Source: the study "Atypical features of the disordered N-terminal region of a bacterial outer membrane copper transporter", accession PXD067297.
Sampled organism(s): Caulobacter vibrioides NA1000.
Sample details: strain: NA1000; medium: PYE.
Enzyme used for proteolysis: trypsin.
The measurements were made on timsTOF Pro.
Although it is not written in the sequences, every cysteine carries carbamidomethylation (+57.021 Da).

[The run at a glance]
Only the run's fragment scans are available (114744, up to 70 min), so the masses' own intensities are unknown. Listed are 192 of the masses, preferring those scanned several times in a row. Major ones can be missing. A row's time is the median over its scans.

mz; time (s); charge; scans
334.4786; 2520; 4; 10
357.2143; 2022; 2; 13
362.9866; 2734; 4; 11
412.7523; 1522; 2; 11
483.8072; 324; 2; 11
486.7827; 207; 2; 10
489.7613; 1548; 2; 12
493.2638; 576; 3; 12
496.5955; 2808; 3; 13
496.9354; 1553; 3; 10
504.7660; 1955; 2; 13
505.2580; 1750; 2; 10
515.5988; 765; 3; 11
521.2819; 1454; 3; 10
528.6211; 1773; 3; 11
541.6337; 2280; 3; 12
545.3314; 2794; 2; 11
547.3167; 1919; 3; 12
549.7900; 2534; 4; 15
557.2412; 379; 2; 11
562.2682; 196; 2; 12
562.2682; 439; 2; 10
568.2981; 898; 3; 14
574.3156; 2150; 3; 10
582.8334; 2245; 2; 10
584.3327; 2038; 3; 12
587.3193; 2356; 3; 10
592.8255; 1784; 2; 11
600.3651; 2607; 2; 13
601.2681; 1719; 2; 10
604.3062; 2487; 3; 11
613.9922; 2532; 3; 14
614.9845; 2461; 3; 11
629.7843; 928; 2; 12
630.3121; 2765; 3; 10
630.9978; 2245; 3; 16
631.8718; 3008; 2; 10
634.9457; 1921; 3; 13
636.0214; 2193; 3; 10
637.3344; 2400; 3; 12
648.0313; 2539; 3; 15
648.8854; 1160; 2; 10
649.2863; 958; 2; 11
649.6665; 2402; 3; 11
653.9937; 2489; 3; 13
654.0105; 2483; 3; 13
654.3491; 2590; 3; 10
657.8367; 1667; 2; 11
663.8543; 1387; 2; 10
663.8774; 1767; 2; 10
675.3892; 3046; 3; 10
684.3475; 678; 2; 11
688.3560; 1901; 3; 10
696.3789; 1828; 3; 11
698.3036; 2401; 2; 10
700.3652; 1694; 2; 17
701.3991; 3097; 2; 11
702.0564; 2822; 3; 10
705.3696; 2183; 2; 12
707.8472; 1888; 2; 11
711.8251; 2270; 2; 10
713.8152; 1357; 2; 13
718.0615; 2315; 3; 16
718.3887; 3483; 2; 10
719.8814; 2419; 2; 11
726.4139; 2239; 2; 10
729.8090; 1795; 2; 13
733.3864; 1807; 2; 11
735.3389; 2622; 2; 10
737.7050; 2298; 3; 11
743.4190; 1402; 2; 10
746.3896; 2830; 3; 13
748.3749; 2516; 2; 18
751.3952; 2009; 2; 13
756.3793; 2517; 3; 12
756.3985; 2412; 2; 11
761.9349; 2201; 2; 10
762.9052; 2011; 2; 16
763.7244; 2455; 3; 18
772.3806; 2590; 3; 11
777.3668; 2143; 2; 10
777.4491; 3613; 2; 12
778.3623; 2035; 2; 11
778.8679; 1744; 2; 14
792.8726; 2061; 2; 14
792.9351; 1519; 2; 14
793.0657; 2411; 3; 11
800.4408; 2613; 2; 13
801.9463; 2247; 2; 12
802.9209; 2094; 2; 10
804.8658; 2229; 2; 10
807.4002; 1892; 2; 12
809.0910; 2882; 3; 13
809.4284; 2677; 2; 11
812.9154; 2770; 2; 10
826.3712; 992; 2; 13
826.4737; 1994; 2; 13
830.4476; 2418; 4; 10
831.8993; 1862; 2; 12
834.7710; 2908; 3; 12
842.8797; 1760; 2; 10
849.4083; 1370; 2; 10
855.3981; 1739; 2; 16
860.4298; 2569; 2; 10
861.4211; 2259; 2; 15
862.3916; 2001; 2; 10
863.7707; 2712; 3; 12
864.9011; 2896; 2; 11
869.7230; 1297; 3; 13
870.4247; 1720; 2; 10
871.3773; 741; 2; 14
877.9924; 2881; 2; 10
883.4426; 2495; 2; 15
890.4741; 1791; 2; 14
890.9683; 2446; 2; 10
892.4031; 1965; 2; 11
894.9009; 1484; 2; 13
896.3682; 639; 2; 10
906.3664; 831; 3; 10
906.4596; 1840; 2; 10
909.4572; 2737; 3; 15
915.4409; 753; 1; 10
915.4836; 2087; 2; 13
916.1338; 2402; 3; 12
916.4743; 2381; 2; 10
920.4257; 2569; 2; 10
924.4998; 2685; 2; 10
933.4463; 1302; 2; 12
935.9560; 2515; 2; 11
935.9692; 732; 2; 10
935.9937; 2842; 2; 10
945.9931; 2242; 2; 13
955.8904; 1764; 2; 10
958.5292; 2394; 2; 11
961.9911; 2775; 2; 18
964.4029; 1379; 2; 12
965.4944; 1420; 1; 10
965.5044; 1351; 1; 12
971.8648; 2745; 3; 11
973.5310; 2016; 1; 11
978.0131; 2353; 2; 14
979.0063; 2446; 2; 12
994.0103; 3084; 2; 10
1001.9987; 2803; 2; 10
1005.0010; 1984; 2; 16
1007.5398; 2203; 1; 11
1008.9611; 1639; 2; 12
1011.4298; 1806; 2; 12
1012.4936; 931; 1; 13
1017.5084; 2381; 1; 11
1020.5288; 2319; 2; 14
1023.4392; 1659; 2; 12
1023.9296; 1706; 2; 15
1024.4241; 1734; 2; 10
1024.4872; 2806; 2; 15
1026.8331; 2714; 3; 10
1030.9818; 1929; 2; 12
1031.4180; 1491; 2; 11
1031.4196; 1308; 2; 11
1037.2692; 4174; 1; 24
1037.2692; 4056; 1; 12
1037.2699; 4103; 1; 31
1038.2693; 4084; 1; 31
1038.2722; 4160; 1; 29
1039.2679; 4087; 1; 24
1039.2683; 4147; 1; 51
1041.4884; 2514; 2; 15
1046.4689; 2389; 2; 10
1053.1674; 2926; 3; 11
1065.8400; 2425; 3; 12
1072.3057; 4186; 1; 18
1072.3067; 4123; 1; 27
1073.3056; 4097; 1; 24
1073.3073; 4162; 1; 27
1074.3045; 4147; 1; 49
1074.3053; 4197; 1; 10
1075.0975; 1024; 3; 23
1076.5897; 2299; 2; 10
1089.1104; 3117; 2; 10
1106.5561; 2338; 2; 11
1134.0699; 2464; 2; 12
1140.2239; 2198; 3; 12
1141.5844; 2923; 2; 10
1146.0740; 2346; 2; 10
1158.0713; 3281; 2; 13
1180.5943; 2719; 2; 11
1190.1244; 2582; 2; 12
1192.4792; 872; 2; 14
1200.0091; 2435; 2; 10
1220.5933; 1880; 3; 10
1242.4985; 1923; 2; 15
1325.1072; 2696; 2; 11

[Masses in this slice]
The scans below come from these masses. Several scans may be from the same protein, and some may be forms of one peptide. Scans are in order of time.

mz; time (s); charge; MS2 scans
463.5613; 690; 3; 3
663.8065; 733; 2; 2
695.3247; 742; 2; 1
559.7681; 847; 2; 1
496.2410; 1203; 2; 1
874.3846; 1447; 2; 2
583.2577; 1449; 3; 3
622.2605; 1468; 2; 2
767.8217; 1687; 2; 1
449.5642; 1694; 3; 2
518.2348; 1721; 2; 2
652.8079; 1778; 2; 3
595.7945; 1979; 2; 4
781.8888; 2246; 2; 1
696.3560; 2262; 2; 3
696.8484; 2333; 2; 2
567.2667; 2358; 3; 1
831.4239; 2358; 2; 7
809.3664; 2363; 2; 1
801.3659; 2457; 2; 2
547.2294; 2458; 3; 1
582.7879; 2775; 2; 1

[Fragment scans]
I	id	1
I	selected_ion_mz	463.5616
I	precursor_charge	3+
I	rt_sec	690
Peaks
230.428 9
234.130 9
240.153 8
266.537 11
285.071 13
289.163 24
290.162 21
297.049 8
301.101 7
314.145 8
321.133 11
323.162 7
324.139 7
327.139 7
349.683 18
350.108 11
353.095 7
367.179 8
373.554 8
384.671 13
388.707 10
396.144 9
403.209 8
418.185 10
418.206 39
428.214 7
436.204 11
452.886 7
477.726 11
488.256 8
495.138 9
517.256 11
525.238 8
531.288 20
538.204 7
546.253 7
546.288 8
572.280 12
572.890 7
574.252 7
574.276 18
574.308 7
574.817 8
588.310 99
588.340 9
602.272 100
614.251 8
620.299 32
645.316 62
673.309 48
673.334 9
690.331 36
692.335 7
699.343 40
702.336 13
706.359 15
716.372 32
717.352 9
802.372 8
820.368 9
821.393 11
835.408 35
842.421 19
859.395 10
Call: VRECGAQGLENR
Estimated probability: 99%
From: Beta/gamma crystallin family protein (CCNA_01076, A0A0H3C6F3)
Fragment matches: 289.163 y2; 314.145 GAQG internal; 349.683 y6-H2O^2+; 418.206 y3; 428.214 QGLE internal; 477.726 b9-NH3^2+; 531.288 y4; 574.276 a5; 588.310 y5; 602.272 b5; 645.316 a6; 673.309 b6; 699.343 y6-NH3; 716.372 y6

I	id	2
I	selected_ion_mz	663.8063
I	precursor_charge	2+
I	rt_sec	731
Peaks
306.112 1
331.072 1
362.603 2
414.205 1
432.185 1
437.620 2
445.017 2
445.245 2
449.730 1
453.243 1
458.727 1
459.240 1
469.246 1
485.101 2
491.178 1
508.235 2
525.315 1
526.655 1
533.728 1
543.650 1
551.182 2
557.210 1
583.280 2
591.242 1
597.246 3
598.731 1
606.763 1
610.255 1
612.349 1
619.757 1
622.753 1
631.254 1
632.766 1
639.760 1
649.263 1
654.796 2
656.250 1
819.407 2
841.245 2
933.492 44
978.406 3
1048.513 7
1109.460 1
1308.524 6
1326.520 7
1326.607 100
Call: YDDPPRGSYTR
Estimated probability: 90%
From: Beta/gamma crystallin family protein (CCNA_01076, A0A0H3C6F3)
Fragment matches: 458.727 y8-NH3^2+; 491.178 b4; 583.280 y5; 654.796 parent-H2O^2+; 819.407 y7-NH3; 933.492 y8; 1048.513 y9; 1326.607 parent

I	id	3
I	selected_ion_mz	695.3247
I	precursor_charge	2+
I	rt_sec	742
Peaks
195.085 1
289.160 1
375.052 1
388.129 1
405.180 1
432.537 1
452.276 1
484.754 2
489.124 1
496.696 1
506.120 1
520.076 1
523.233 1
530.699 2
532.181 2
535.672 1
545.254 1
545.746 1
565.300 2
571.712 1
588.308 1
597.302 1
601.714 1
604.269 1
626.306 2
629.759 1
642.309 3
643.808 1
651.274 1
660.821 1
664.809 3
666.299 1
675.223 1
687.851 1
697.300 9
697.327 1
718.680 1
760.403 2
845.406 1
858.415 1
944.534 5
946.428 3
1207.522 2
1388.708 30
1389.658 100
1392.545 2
Call: VRECGAQ[Deamidated]GLENR
Estimated probability: 30%
From: Beta/gamma crystallin family protein (CCNA_01076, A0A0H3C6F3), if the peptide is right
Fragment matches: 289.160 y2; 545.254 b4; 588.308 y5; 845.406 y8; 1389.658 parent

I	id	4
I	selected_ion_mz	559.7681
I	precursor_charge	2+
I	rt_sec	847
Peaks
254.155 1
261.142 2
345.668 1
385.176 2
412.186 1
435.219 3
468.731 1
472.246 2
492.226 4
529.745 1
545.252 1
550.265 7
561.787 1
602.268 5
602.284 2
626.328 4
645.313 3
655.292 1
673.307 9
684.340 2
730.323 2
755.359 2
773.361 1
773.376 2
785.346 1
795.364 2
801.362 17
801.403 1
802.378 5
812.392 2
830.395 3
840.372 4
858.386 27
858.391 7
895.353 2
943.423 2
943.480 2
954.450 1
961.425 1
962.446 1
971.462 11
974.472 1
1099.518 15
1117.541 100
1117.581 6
Compared with scan 1, this peptide measures about 270.14 Da lighter. The peaks in common include scan 1's b5 and b6. Moved by the same mass: scan 1's y4 to 261.142 (y2 here).
Call: VRECGAQGLE
Estimated probability: 99%
From: Beta/gamma crystallin family protein (CCNA_01076, A0A0H3C6F3)
Fragment matches: 261.142 y2; 545.252 b4; 602.268 b5; 645.313 a6; 655.292 b6-H2O; 673.307 b6; 801.362 b7; 840.372 b8-H2O; 858.386 b8; 954.450 b9-NH3; 971.462 b9

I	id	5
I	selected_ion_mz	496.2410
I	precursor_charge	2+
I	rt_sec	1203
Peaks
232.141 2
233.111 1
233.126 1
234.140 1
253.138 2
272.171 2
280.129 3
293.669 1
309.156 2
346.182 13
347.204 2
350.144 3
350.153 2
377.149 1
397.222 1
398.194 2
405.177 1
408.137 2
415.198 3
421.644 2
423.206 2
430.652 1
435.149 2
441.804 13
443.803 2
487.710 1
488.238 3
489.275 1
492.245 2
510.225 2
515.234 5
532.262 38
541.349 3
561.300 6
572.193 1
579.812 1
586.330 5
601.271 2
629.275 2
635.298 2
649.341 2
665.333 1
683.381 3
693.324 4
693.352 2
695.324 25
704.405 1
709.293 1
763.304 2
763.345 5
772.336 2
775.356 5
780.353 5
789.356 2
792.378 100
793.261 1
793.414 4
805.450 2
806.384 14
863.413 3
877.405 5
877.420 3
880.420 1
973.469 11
Call: QAPYWNGR
Estimated probability: 99%
From: Beta/gamma crystallin family protein (CCNA_01076, A0A0H3C6F3)
Fragment matches: 232.141 y2; 280.129 b3-NH3; 346.182 y3; 515.234 y4-NH3; 532.262 y4; 629.275 b5-NH3; 695.324 y5; 775.356 y6-NH3; 792.378 y6; 863.413 y7

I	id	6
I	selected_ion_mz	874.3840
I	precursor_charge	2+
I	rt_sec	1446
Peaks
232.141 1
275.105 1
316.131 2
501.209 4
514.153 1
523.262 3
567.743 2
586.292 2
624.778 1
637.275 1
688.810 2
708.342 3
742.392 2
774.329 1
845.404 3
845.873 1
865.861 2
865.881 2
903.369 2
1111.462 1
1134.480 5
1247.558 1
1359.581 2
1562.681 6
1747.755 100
Call: GQWEICEHANYQGR
Estimated probability: 99%
From: Beta/gamma crystallin family protein (CCNA_01076, A0A0H3C6F3)
Fragment matches: 232.141 y2; 501.209 b4; 523.262 y4; 567.743 y9^2+; 688.810 y11^2+; 708.342 y6; 774.329 b6; 845.404 y7; 845.873 y13^2+; 903.369 b7; 1111.462 b9; 1134.480 y9; 1247.558 y10; 1359.581 y11-NH3; 1562.681 y12; 1747.755 parent

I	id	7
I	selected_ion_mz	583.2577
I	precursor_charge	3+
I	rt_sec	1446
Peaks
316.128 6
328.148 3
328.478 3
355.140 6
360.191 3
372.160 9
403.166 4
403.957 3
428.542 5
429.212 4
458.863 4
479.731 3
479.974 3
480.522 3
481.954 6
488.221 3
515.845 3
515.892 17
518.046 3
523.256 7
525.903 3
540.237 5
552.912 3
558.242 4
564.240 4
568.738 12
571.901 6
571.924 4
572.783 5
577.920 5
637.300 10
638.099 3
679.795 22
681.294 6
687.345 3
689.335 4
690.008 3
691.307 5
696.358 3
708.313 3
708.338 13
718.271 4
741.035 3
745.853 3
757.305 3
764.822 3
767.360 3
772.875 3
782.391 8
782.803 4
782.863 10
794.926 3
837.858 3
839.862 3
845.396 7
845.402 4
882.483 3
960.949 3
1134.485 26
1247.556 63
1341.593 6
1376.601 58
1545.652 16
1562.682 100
Same neutral mass as scan 6, at another charge and at about the same time. Shared peaks include scan 6's y4, y6, y7, y9, y10 and y12.
Call: GQWEICEHANYQGR
Estimated probability: 99%
From: Beta/gamma crystallin family protein (CCNA_01076, A0A0H3C6F3)
Fragment matches: 316.128 WE internal; 355.140 b3-NH3; 372.160 b3; 403.166 EIC internal; 429.212 WEI internal; 523.256 y4; 637.300 y5; 679.795 y11-H2O^2+; 691.307 y6-NH3; 708.338 y6; 757.305 b6-NH3; 845.402 y7; 1134.485 y9; 1247.556 y10; 1376.601 y11; 1545.652 y12-NH3; 1562.682 y12

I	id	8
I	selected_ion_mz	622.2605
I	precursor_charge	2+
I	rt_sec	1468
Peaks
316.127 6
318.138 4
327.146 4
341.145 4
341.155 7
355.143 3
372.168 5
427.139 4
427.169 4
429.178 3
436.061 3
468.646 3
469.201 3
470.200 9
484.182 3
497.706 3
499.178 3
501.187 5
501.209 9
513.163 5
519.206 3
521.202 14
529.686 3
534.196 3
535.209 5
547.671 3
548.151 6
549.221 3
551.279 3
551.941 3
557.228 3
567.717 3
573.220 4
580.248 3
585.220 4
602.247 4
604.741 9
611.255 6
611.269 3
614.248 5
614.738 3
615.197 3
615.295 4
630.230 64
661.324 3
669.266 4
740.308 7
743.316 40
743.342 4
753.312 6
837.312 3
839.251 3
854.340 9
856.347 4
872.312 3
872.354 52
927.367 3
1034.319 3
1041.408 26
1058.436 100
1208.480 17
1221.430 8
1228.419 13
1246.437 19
Against scan 7, the neutral mass is about 504.24 Da lighter. Recurring here: that scan's b3. Moved by the same mass: scan 7's y7 to 341.155 (y3 here), y9 to 630.230 (y5 here), y10 to 743.316 (y6 here), y11 to 872.354 (y7 here), y12 to 1058.436 (y8 here).
Call: GQWEICEHAN
Estimated probability: 99%
From: Beta/gamma crystallin family protein (CCNA_01076, A0A0H3C6F3)
Fragment matches: 316.127 WE internal; 341.155 y3; 355.143 b3-NH3; 372.168 b3; 427.139 CEH internal; 470.200 y4; 484.182 b4-NH3; 501.209 b4; 521.202 y8-NH3^2+; 630.230 y5; 743.316 y6; 854.340 y7-H2O; 872.354 y7; 1041.408 y8-NH3; 1058.436 y8

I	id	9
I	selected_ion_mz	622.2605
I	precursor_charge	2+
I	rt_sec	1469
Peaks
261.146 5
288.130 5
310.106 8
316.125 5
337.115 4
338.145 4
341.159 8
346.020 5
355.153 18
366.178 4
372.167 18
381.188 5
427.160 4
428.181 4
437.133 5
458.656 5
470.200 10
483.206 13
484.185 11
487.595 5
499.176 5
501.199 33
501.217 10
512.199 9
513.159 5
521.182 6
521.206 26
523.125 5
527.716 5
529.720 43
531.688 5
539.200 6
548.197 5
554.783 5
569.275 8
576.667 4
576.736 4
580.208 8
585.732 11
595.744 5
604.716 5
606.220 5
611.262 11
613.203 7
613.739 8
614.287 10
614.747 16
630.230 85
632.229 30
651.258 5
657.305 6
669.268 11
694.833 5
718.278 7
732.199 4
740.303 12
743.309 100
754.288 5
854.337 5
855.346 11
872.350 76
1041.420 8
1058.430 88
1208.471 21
The same precursor as scan 8 and at about the same time. The peaks in common include scan 8's b3, b4, y3, y4, y5, y6, y7 and y8.
Call: GQWEICEHAN
Estimated probability: 99%
From: Beta/gamma crystallin family protein (CCNA_01076, A0A0H3C6F3)
Fragment matches: 338.145 EHA internal; 341.159 y3; 372.167 b3; 470.200 y4; 483.206 b4-H2O; 484.185 b4-NH3; 501.217 b4; 512.199 b8-NH3^2+; 521.206 y8-NH3^2+; 529.720 y8^2+; 613.203 y5-NH3; 613.739 parent-NH3^2+; 614.287 b5; 630.230 y5; 743.309 y6; 854.337 y7-H2O; 855.346 y7-NH3; 872.350 y7; 1041.420 y8-NH3; 1058.430 y8

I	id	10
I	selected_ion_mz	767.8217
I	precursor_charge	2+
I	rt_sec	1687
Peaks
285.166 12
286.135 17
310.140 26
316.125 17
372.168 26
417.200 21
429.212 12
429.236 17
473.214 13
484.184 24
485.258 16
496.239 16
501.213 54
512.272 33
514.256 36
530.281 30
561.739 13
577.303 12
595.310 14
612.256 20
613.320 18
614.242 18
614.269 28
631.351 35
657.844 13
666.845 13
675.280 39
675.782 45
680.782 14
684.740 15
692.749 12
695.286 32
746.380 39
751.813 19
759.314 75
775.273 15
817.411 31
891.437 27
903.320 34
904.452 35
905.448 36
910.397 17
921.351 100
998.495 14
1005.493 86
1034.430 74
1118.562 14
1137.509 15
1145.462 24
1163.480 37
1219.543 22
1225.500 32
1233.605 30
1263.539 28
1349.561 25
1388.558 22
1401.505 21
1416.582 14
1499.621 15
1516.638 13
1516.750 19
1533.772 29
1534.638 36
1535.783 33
Compared with scan 7, the neutral mass is about 213.12 Da lighter. Shared peaks include that scan's b3. Moved by the same mass: scan 7's y4 to 310.140 (y2 here), y9 to 921.351 (y7 here), y10 to 1034.430 (y8 here), y11 to 1163.480 (y9 here), y12 to 1349.561 (y10 here).
Call: GQWEICEHANYQ
Estimated probability: 99%
From: Beta/gamma crystallin family protein (CCNA_01076, A0A0H3C6F3)
Fragment matches: 310.140 y2; 372.168 b3; 429.212 WEI internal; 473.214 a4; 484.184 b4-NH3; 501.213 b4; 675.280 y10^2+; 675.782 y10^2+ iso1; 759.314 parent-NH3^2+; 921.351 y7; 1034.430 y8; 1145.462 y9-H2O; 1163.480 y9; 1225.500 b10; 1349.561 y10; 1388.558 b11; 1534.638 parent

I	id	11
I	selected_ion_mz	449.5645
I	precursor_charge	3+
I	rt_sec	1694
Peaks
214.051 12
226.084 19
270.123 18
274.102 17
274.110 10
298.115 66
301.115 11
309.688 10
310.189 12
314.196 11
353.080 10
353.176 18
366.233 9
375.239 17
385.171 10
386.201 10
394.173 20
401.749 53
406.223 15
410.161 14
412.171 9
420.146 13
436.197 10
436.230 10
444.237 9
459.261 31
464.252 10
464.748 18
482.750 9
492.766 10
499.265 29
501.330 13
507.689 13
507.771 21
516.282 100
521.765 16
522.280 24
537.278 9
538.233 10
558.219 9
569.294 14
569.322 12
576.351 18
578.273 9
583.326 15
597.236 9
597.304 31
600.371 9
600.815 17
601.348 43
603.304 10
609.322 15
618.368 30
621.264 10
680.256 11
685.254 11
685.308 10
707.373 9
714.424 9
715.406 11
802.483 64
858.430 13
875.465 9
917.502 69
Call: EWNDAISSIRR
Estimated probability: 99%
From: Beta/gamma crystallin family protein (CCNA_01076, A0A0H3C6F3)
Fragment matches: 298.115 b2-H2O; 301.115 NDA internal; 309.688 y5^2+; 314.196 y2-NH3; 366.233 y6^2+; 401.749 y7^2+; 459.261 y8^2+; 507.771 y9-NH3^2+; 516.282 y9^2+; 578.273 b10-NH3^2+; 600.815 y10-NH3^2+; 609.322 y10^2+; 618.368 y5; 714.424 y6-NH3; 802.483 y7

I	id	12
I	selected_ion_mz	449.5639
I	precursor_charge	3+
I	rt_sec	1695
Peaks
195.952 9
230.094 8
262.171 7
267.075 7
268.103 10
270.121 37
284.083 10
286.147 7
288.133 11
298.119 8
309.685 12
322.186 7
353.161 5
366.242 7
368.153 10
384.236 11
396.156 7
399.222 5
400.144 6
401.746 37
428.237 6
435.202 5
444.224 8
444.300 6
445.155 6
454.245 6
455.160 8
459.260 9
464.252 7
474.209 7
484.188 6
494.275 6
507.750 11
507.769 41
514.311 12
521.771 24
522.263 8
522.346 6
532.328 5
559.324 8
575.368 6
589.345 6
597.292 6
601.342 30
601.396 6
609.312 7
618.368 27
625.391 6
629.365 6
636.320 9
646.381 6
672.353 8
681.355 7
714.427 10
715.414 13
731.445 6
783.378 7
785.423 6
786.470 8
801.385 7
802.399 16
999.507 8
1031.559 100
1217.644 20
The same precursor as scan 11 and at about the same time. Shared peaks include that scan's y5, y5^2+, y7^2+, y8^2+ and y10^2+.
Call: EWNDAISSIRR
Estimated probability: 99%
From: Beta/gamma crystallin family protein (CCNA_01076, A0A0H3C6F3)
Fragment matches: 288.133 a2; 298.119 b2-H2O; 309.685 y5^2+; 401.746 y7^2+; 444.300 y3; 459.260 y8^2+; 507.769 y9-NH3^2+; 514.311 y4-NH3; 601.342 y5-NH3; 609.312 y10^2+; 618.368 y5; 714.427 y6-NH3; 731.445 y6; 1031.559 y9; 1217.644 y10

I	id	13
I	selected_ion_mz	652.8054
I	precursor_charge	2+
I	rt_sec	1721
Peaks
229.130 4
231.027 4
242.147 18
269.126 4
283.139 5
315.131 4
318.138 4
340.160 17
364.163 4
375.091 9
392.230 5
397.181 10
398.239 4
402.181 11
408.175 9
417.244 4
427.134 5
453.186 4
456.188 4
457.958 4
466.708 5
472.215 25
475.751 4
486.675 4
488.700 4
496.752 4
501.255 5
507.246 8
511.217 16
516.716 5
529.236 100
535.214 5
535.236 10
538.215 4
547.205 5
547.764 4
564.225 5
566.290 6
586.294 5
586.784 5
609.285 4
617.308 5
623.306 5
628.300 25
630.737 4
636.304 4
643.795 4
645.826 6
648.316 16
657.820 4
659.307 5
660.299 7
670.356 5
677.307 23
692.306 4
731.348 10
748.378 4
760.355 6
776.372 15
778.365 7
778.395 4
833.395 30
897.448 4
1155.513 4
Call: LQCAGFVGPGQGGG
Estimated probability: 90%
From: Beta/gamma crystallin family protein (CCNA_01076, A0A0H3C6F3)
Fragment matches: 242.147 b2; 283.139 PGQ internal; 318.138 y4; 340.160 GPGQ internal; 397.181 PGQGG internal; 402.181 b3; 456.188 b4-NH3; 472.215 y6; 529.236 y7; 628.300 y8; 643.795 parent-H2O^2+; 659.307 b6-H2O; 677.307 b6; 748.378 a7; 776.372 b7; 833.395 b8; 1155.513 b12-NH3

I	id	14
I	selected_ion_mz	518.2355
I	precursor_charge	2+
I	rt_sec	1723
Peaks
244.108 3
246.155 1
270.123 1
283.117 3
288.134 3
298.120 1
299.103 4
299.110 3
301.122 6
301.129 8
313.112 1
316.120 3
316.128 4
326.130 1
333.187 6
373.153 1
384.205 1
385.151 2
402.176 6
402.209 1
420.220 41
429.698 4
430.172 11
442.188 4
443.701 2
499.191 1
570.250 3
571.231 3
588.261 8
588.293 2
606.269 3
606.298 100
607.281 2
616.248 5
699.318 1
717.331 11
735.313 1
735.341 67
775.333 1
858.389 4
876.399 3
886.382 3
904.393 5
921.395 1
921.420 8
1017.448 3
Call: GGWEWSSAR
Estimated probability: 99%
From: Beta/gamma crystallin family protein (CCNA_01076, A0A0H3C6F3)
Fragment matches: 244.108 GW internal; 246.155 y2; 283.117 b3-H2O; 288.134 WE-CO internal; 298.120 WE-H2O internal; 301.129 b3; 316.128 WE internal; 333.187 y3; 373.153 GWE internal; 402.176 a4; 402.209 y4-H2O; 420.220 y4; 430.172 b4; 588.293 y5-H2O; 606.298 y5; 616.248 b5; 717.331 y6-H2O; 735.341 y6; 904.393 y7-NH3; 921.420 y7

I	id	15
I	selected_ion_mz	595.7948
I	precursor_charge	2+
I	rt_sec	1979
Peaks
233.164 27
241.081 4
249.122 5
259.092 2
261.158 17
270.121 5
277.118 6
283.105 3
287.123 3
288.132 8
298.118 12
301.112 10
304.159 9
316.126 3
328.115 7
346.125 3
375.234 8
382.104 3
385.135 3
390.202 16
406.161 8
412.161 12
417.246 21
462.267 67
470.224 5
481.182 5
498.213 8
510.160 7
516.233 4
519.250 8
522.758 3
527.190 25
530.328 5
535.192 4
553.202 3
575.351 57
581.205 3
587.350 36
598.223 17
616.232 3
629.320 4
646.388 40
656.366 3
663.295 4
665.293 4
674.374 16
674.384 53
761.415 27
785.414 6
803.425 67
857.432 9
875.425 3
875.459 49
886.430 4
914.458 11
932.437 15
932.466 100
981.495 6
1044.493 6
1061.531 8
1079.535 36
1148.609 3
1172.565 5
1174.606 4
Against scan 12, the neutral mass is about 156.09 Da lighter. Shifted by that mass: scan 12's y5 to 462.267 (y4 here), y6 to 575.351 (y5 here), y9 to 875.459 (y8 here), y10 to 1061.531 (y9 here).
Call: EWNDAISSIR
Estimated probability: 99%
From: Beta/gamma crystallin family protein (CCNA_01076, A0A0H3C6F3)
Fragment matches: 288.132 a2; 298.118 b2-H2O; 301.112 NDA internal; 316.126 b2; 375.234 y3; 412.161 b3-H2O; 462.267 y4; 522.758 y9-NH3^2+; 527.190 b4-H2O; 575.351 y5; 598.223 b5-H2O; 616.232 b5; 646.388 y6; 761.415 y7; 875.459 y8; 1061.531 y9

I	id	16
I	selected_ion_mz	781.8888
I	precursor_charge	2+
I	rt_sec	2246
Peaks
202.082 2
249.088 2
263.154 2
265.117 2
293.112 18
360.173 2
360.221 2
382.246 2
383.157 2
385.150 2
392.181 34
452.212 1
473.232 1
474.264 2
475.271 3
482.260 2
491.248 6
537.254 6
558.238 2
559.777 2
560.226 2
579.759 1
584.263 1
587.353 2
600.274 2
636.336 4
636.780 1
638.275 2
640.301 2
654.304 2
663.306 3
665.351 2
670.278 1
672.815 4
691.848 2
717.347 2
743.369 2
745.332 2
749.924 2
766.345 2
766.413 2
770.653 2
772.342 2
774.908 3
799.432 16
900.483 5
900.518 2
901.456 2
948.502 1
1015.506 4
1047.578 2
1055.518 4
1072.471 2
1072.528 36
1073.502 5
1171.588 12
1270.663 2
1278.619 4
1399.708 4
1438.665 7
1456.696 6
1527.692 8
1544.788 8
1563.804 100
Call: YEVVGDTPDLDIAR
Estimated probability: 99%
From: Beta/gamma crystallin family protein (CCNA_01076, A0A0H3C6F3)
Fragment matches: 265.117 a2; 293.112 b2; 392.181 b3; 473.232 b4-H2O; 474.264 y4; 491.248 b4; 587.353 y5; 663.306 b6; 691.848 y13-NH3^2+; 799.432 y7; 900.483 y8; 1015.506 y9; 1055.518 y10-NH3; 1072.528 y10; 1171.588 y11; 1270.663 y12; 1399.708 y13

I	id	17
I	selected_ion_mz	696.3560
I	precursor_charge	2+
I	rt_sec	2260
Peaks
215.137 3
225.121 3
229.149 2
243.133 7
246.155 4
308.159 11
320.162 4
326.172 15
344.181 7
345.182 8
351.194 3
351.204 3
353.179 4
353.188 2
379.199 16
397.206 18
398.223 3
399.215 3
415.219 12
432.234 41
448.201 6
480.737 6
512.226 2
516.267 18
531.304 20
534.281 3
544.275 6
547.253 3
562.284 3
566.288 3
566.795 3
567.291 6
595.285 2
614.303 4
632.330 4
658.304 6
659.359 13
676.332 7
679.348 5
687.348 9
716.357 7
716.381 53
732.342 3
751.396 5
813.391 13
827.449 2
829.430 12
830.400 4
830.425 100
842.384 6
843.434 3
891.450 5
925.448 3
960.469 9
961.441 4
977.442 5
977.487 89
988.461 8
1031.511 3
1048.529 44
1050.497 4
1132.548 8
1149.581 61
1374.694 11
Call: EITAFNGQVWAR
Estimated probability: 99%
From: Beta/gamma crystallin family protein (CCNA_01076, A0A0H3C6F3)
Fragment matches: 215.137 a2; 225.121 b2-H2O; 243.133 b2; 246.155 y2; 326.172 b3-H2O; 344.181 b3; 397.206 b4-H2O; 415.219 b4; 432.234 y3; 480.737 y8-NH3^2+; 531.304 y4; 544.275 b5-H2O; 562.284 b5; 566.288 y10-H2O^2+; 659.359 y5; 676.332 b6; 687.348 parent-H2O^2+; 716.381 y6; 813.391 y7-NH3; 830.425 y7; 960.469 b9; 977.487 y8; 1031.511 y9-NH3; 1048.529 y9; 1132.548 y10-NH3; 1149.581 y10

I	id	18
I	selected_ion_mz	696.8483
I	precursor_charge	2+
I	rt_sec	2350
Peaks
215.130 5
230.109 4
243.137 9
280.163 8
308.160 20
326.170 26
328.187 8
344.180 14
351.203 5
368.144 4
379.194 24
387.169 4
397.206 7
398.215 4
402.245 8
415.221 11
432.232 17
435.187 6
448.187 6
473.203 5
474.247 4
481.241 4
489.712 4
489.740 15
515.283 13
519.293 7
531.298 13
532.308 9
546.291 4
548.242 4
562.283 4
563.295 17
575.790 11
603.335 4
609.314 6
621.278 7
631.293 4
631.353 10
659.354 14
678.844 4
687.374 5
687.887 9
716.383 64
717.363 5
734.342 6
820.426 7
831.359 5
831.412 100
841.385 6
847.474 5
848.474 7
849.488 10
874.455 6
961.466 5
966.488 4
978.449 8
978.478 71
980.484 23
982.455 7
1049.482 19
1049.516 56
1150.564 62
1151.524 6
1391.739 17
Relative to scan 17, this peptide measures about 0.98 Da heavier. Recurring here: scan 17's b2, b3, b4, b5, y3, y4, y5 and y6. Shifted by that mass: that scan's b9 to 961.466, y7 to 831.412, y8 to 978.478, y9 to 1049.516, y10 to 1150.564.
Call: EITAFN[Deamidated]GQVWAR
Estimated probability: 99%
From: Beta/gamma crystallin family protein (CCNA_01076, A0A0H3C6F3)
Fragment matches: 243.137 b2; 326.170 b3-H2O; 344.180 b3; 397.206 b4-H2O; 415.221 b4; 432.232 y3; 435.187 TAFN[Deamidated] internal; 489.740 y8^2+; 531.298 y4; 562.283 b5; 575.790 y10^2+; 659.354 y5; 716.383 y6; 734.342 b7; 831.412 y7; 961.466 b9; 978.478 y8; 1049.516 y9; 1150.564 y10

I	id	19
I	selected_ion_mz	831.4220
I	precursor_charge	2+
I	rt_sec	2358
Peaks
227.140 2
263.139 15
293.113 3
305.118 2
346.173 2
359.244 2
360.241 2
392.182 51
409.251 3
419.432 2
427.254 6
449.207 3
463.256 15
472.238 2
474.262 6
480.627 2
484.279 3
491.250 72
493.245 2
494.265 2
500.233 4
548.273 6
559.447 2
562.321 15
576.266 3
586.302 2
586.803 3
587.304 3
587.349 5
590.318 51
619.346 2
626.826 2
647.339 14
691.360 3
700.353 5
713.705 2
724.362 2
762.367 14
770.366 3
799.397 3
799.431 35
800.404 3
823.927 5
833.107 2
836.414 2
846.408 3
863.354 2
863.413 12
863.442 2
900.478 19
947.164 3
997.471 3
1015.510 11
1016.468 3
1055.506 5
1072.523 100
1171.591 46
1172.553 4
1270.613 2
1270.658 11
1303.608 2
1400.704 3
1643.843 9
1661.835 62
Relative to scan 16, the neutral mass is about 99.07 Da heavier. Shared peaks include scan 16's y4, y5, y7, y8, y9, y10, y11 and y12. Shifted by that mass: scan 16's b2 to 392.182 (b3 here), b3 to 491.250 (b4 here), b4 to 590.318 (b5 here), b6 to 762.367 (b7 here).
Call: VYEVVGDTPDLDIAR
Estimated probability: 99%
From: Beta/gamma crystallin family protein (CCNA_01076, A0A0H3C6F3)
Fragment matches: 263.139 b2; 293.113 YE internal; 359.244 y3; 392.182 b3; 463.256 a4; 474.262 y4; 491.250 b4; 562.321 a5; 586.302 y11^2+; 586.803 y11^2+ iso1; 587.304 y11^2+ iso2; 587.349 y5; 590.318 b5; 619.346 a6; 626.826 y12-H2O^2+; 647.339 b6; 691.360 y13-H2O^2+; 700.353 y13^2+; 762.367 b7; 799.431 y7; 863.413 b8; 900.478 y8; 1015.510 y9; 1055.506 y10-NH3; 1072.523 y10; 1171.591 y11; 1270.658 y12; 1303.608 b12; 1661.835 parent

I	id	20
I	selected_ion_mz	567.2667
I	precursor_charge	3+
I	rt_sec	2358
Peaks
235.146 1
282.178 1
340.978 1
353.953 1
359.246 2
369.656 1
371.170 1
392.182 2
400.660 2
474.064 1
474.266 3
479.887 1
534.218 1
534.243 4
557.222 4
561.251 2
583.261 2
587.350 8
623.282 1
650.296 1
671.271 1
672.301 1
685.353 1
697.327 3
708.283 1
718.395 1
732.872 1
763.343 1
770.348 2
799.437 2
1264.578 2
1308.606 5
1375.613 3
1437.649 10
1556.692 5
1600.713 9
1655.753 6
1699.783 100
Compared with scan 19, the neutral mass is about 37.95 Da heavier. Shared peaks include that scan's b3, y4, y5 and y7. Moved by the same mass: scan 19's y12 to 1308.606.
Call: VYEVVGDTPDLDIAR plus a calcium ion in place of two protons (+37.947 Da), site not determined
Estimated probability: 90%
From: Beta/gamma crystallin family protein (CCNA_01076, A0A0H3C6F3)
Fragment matches: 235.146 a2; 392.182 b3; 474.266 y4; 479.887 y13^3+; 534.243 y14^3+; 587.350 y5; 685.353 y6-NH3; 799.437 y7; 1308.606 y12; 1437.649 y13; 1600.713 y14; 1699.783 parent

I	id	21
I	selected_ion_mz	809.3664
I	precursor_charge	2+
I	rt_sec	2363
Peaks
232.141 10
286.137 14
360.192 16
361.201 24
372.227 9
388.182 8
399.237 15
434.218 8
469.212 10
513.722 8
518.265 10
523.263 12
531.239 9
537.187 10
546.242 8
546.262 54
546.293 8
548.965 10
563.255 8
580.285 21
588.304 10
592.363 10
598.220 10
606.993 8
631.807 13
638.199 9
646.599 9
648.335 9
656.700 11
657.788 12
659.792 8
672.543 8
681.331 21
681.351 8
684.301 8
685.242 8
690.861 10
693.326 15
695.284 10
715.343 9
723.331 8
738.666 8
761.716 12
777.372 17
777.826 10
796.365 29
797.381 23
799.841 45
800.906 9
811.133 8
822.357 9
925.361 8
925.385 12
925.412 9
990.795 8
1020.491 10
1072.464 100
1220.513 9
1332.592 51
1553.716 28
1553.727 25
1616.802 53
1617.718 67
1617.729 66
Call: GDILM[Oxidation]FEDTGYQGR
Estimated probability: 99%
From: Beta/gamma crystallin family protein (CCNA_01076, A0A0H3C6F3)
Fragment matches: 232.141 y2; 286.137 b3; 360.192 y3; 518.265 a5; 523.263 y4; 546.262 b5; 563.255 y5-NH3; 580.285 y5; 657.788 y11-H2O^2+; 681.331 y6; 693.326 b6; 723.331 y12^2+; 796.365 y7; 822.357 b7; 925.412 y8; 1072.464 y9; 1332.592 y11; 1617.718 parent

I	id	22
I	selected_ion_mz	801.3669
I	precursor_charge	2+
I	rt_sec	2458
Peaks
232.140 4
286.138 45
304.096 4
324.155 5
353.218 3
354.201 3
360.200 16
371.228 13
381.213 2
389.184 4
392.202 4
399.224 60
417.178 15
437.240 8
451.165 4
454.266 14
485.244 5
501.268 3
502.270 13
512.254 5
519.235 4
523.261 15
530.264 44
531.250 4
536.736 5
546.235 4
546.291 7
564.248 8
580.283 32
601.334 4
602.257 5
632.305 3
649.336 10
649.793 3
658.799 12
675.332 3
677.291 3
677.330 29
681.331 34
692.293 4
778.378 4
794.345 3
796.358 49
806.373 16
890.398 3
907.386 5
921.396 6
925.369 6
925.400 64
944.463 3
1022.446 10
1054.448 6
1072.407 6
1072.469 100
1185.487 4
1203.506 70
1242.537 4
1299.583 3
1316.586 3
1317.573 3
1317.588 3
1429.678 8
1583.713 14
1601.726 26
Relative to scan 21, this peptide measures about 16.00 Da lighter. Shared peaks include that scan's y2, y3, y4, y5, y6, y7, y8 and y9. Moved by the same mass: that scan's b5 to 530.264, b6 to 677.330, b7 to 806.373, y11 to 1316.586.
Call: GDILMFEDTGYQGR
Estimated probability: 99%
From: Beta/gamma crystallin family protein (CCNA_01076, A0A0H3C6F3)
Fragment matches: 232.140 y2; 286.138 b3; 360.200 y3; 371.228 a4; 381.213 b4-H2O; 392.202 LMF internal; 399.224 b4; 502.270 a5; 512.254 b5-H2O; 523.261 y4; 530.264 b5; 536.736 y9^2+; 580.283 y5; 602.257 y10^2+; 649.336 a6; 649.793 y11-H2O^2+; 658.799 y11^2+; 677.330 b6; 681.331 y6; 778.378 a7; 796.358 y7; 806.373 b7; 907.386 y8-H2O; 921.396 b8; 925.400 y8; 1022.446 b9; 1054.448 y9-H2O; 1072.469 y9; 1185.487 y10-H2O; 1203.506 y10; 1242.537 b11; 1316.586 y11; 1317.588 y11 iso1; 1429.678 y12; 1601.726 parent

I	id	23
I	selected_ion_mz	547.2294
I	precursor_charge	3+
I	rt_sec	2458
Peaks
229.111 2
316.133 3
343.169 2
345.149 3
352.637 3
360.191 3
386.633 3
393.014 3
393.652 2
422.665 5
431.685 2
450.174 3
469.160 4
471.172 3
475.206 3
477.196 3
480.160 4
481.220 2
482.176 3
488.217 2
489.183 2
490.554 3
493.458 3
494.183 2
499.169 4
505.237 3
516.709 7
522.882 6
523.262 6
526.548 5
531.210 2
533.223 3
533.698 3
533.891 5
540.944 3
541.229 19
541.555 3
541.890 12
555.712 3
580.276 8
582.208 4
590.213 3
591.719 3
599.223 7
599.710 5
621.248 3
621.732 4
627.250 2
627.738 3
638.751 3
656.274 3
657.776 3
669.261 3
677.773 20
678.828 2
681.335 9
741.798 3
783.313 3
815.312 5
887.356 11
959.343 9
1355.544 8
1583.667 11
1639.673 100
Call: GDILMFEDTGYQGR, carrying a calcium ion in place of two protons (+37.947 Da) at an undetermined site
Estimated probability: 40%
From: Beta/gamma crystallin family protein (CCNA_01076, A0A0H3C6F3), if the peptide is right
Fragment matches: 343.169 y3-NH3; 482.176 y8^2+; 523.262 y4; 541.229 parent-H2O^3+; 541.555 parent-NH3^3+; 555.712 y9^2+; 580.276 y5; 669.261 y11-NH3^2+; 677.773 y11^2+; 681.335 y6; 783.313 y13-NH3^2+; 959.343 b8; 1639.673 parent

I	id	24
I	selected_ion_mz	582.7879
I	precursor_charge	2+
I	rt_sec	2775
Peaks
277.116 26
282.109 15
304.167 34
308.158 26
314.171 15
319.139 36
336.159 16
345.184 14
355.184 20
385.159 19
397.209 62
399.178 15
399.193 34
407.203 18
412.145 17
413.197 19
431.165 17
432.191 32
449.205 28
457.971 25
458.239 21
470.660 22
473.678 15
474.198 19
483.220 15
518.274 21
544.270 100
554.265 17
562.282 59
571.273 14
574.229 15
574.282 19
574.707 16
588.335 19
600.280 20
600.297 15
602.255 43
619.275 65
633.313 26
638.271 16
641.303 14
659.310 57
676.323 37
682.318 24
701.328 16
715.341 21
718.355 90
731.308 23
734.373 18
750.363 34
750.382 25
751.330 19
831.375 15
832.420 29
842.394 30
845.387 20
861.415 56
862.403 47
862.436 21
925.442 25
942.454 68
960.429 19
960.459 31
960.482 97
Against scan 17, the neutral mass is about 227.14 Da lighter. Recurring here: scan 17's b5, b6 and b9. Shifted by that mass: scan 17's y4 to 304.167 (y2 here), y8 to 750.363 (y6 here).
Call: EITAFNGQVW
Estimated probability: 98%
From: Beta/gamma crystallin family protein (CCNA_01076, A0A0H3C6F3)
Fragment matches: 304.167 y2; 319.139 FNG internal; 397.209 b4-H2O; 544.270 b5-H2O; 562.282 b5; 574.282 parent-NH3^2+; 659.310 b6-NH3; 676.323 b6; 715.341 b7-H2O; 750.363 y6; 861.415 b8; 942.454 b9-H2O; 960.482 b9

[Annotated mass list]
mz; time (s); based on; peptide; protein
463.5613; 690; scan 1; VRECGAQGLENR; Beta/gamma crystallin family protein (A0A0H3C6F3)
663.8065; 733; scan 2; YDDPPRGSYTR; Beta/gamma crystallin family protein (A0A0H3C6F3)
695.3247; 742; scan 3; VRECGAQ[Deamidated]GLENR (only a guess); Beta/gamma crystallin family protein (A0A0H3C6F3), if the peptide is right
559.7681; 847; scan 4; VRECGAQGLE; Beta/gamma crystallin family protein (A0A0H3C6F3)
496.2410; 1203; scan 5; QAPYWNGR; Beta/gamma crystallin family protein (A0A0H3C6F3)
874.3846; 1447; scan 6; GQWEICEHANYQGR; Beta/gamma crystallin family protein (A0A0H3C6F3)
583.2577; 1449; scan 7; GQWEICEHANYQGR; Beta/gamma crystallin family protein (A0A0H3C6F3)
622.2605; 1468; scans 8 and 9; GQWEICEHAN; Beta/gamma crystallin family protein (A0A0H3C6F3)
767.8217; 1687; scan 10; GQWEICEHANYQ; Beta/gamma crystallin family protein (A0A0H3C6F3)
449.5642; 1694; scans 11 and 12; EWNDAISSIRR; Beta/gamma crystallin family protein (A0A0H3C6F3)
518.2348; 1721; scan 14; GGWEWSSAR; Beta/gamma crystallin family protein (A0A0H3C6F3)
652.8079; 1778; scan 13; LQCAGFVGPGQGGG; Beta/gamma crystallin family protein (A0A0H3C6F3)
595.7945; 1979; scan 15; EWNDAISSIR; Beta/gamma crystallin family protein (A0A0H3C6F3)
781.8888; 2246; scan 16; YEVVGDTPDLDIAR; Beta/gamma crystallin family protein (A0A0H3C6F3)
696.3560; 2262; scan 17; EITAFNGQVWAR; Beta/gamma crystallin family protein (A0A0H3C6F3)
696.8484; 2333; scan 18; EITAFN[Deamidated]GQVWAR; Beta/gamma crystallin family protein (A0A0H3C6F3)
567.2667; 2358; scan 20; VYEVVGDTPDLDIAR plus a calcium ion in place of two protons (+37.947 Da), site not determined; Beta/gamma crystallin family protein (A0A0H3C6F3)
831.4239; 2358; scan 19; VYEVVGDTPDLDIAR; Beta/gamma crystallin family protein (A0A0H3C6F3)
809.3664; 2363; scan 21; GDILM[Oxidation]FEDTGYQGR; Beta/gamma crystallin family protein (A0A0H3C6F3)
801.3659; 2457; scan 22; GDILMFEDTGYQGR; Beta/gamma crystallin family protein (A0A0H3C6F3)
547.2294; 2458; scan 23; GDILMFEDTGYQGR, carrying a calcium ion in place of two protons (+37.947 Da) at an undetermined site (only a guess); Beta/gamma crystallin family protein (A0A0H3C6F3), if the peptide is right
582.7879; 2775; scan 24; EITAFNGQVW; Beta/gamma crystallin family protein (A0A0H3C6F3)

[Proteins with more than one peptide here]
- Scans 1, 2, 4, 5, 6, 7, 8, 9, 10, 11, 12, 13, 14, 15, 16, 17, 18, 19, 20, 21, 22 and 24: 16 peptides of Beta/gamma crystallin family protein (CCNA_01076, A0A0H3C6F3). These scans cover residues 27-45, 49-60, 66-86, 90-103, 123-151, 164-177 and 191-201 of its 203 residues. Scans 3 and 23 may belong here too.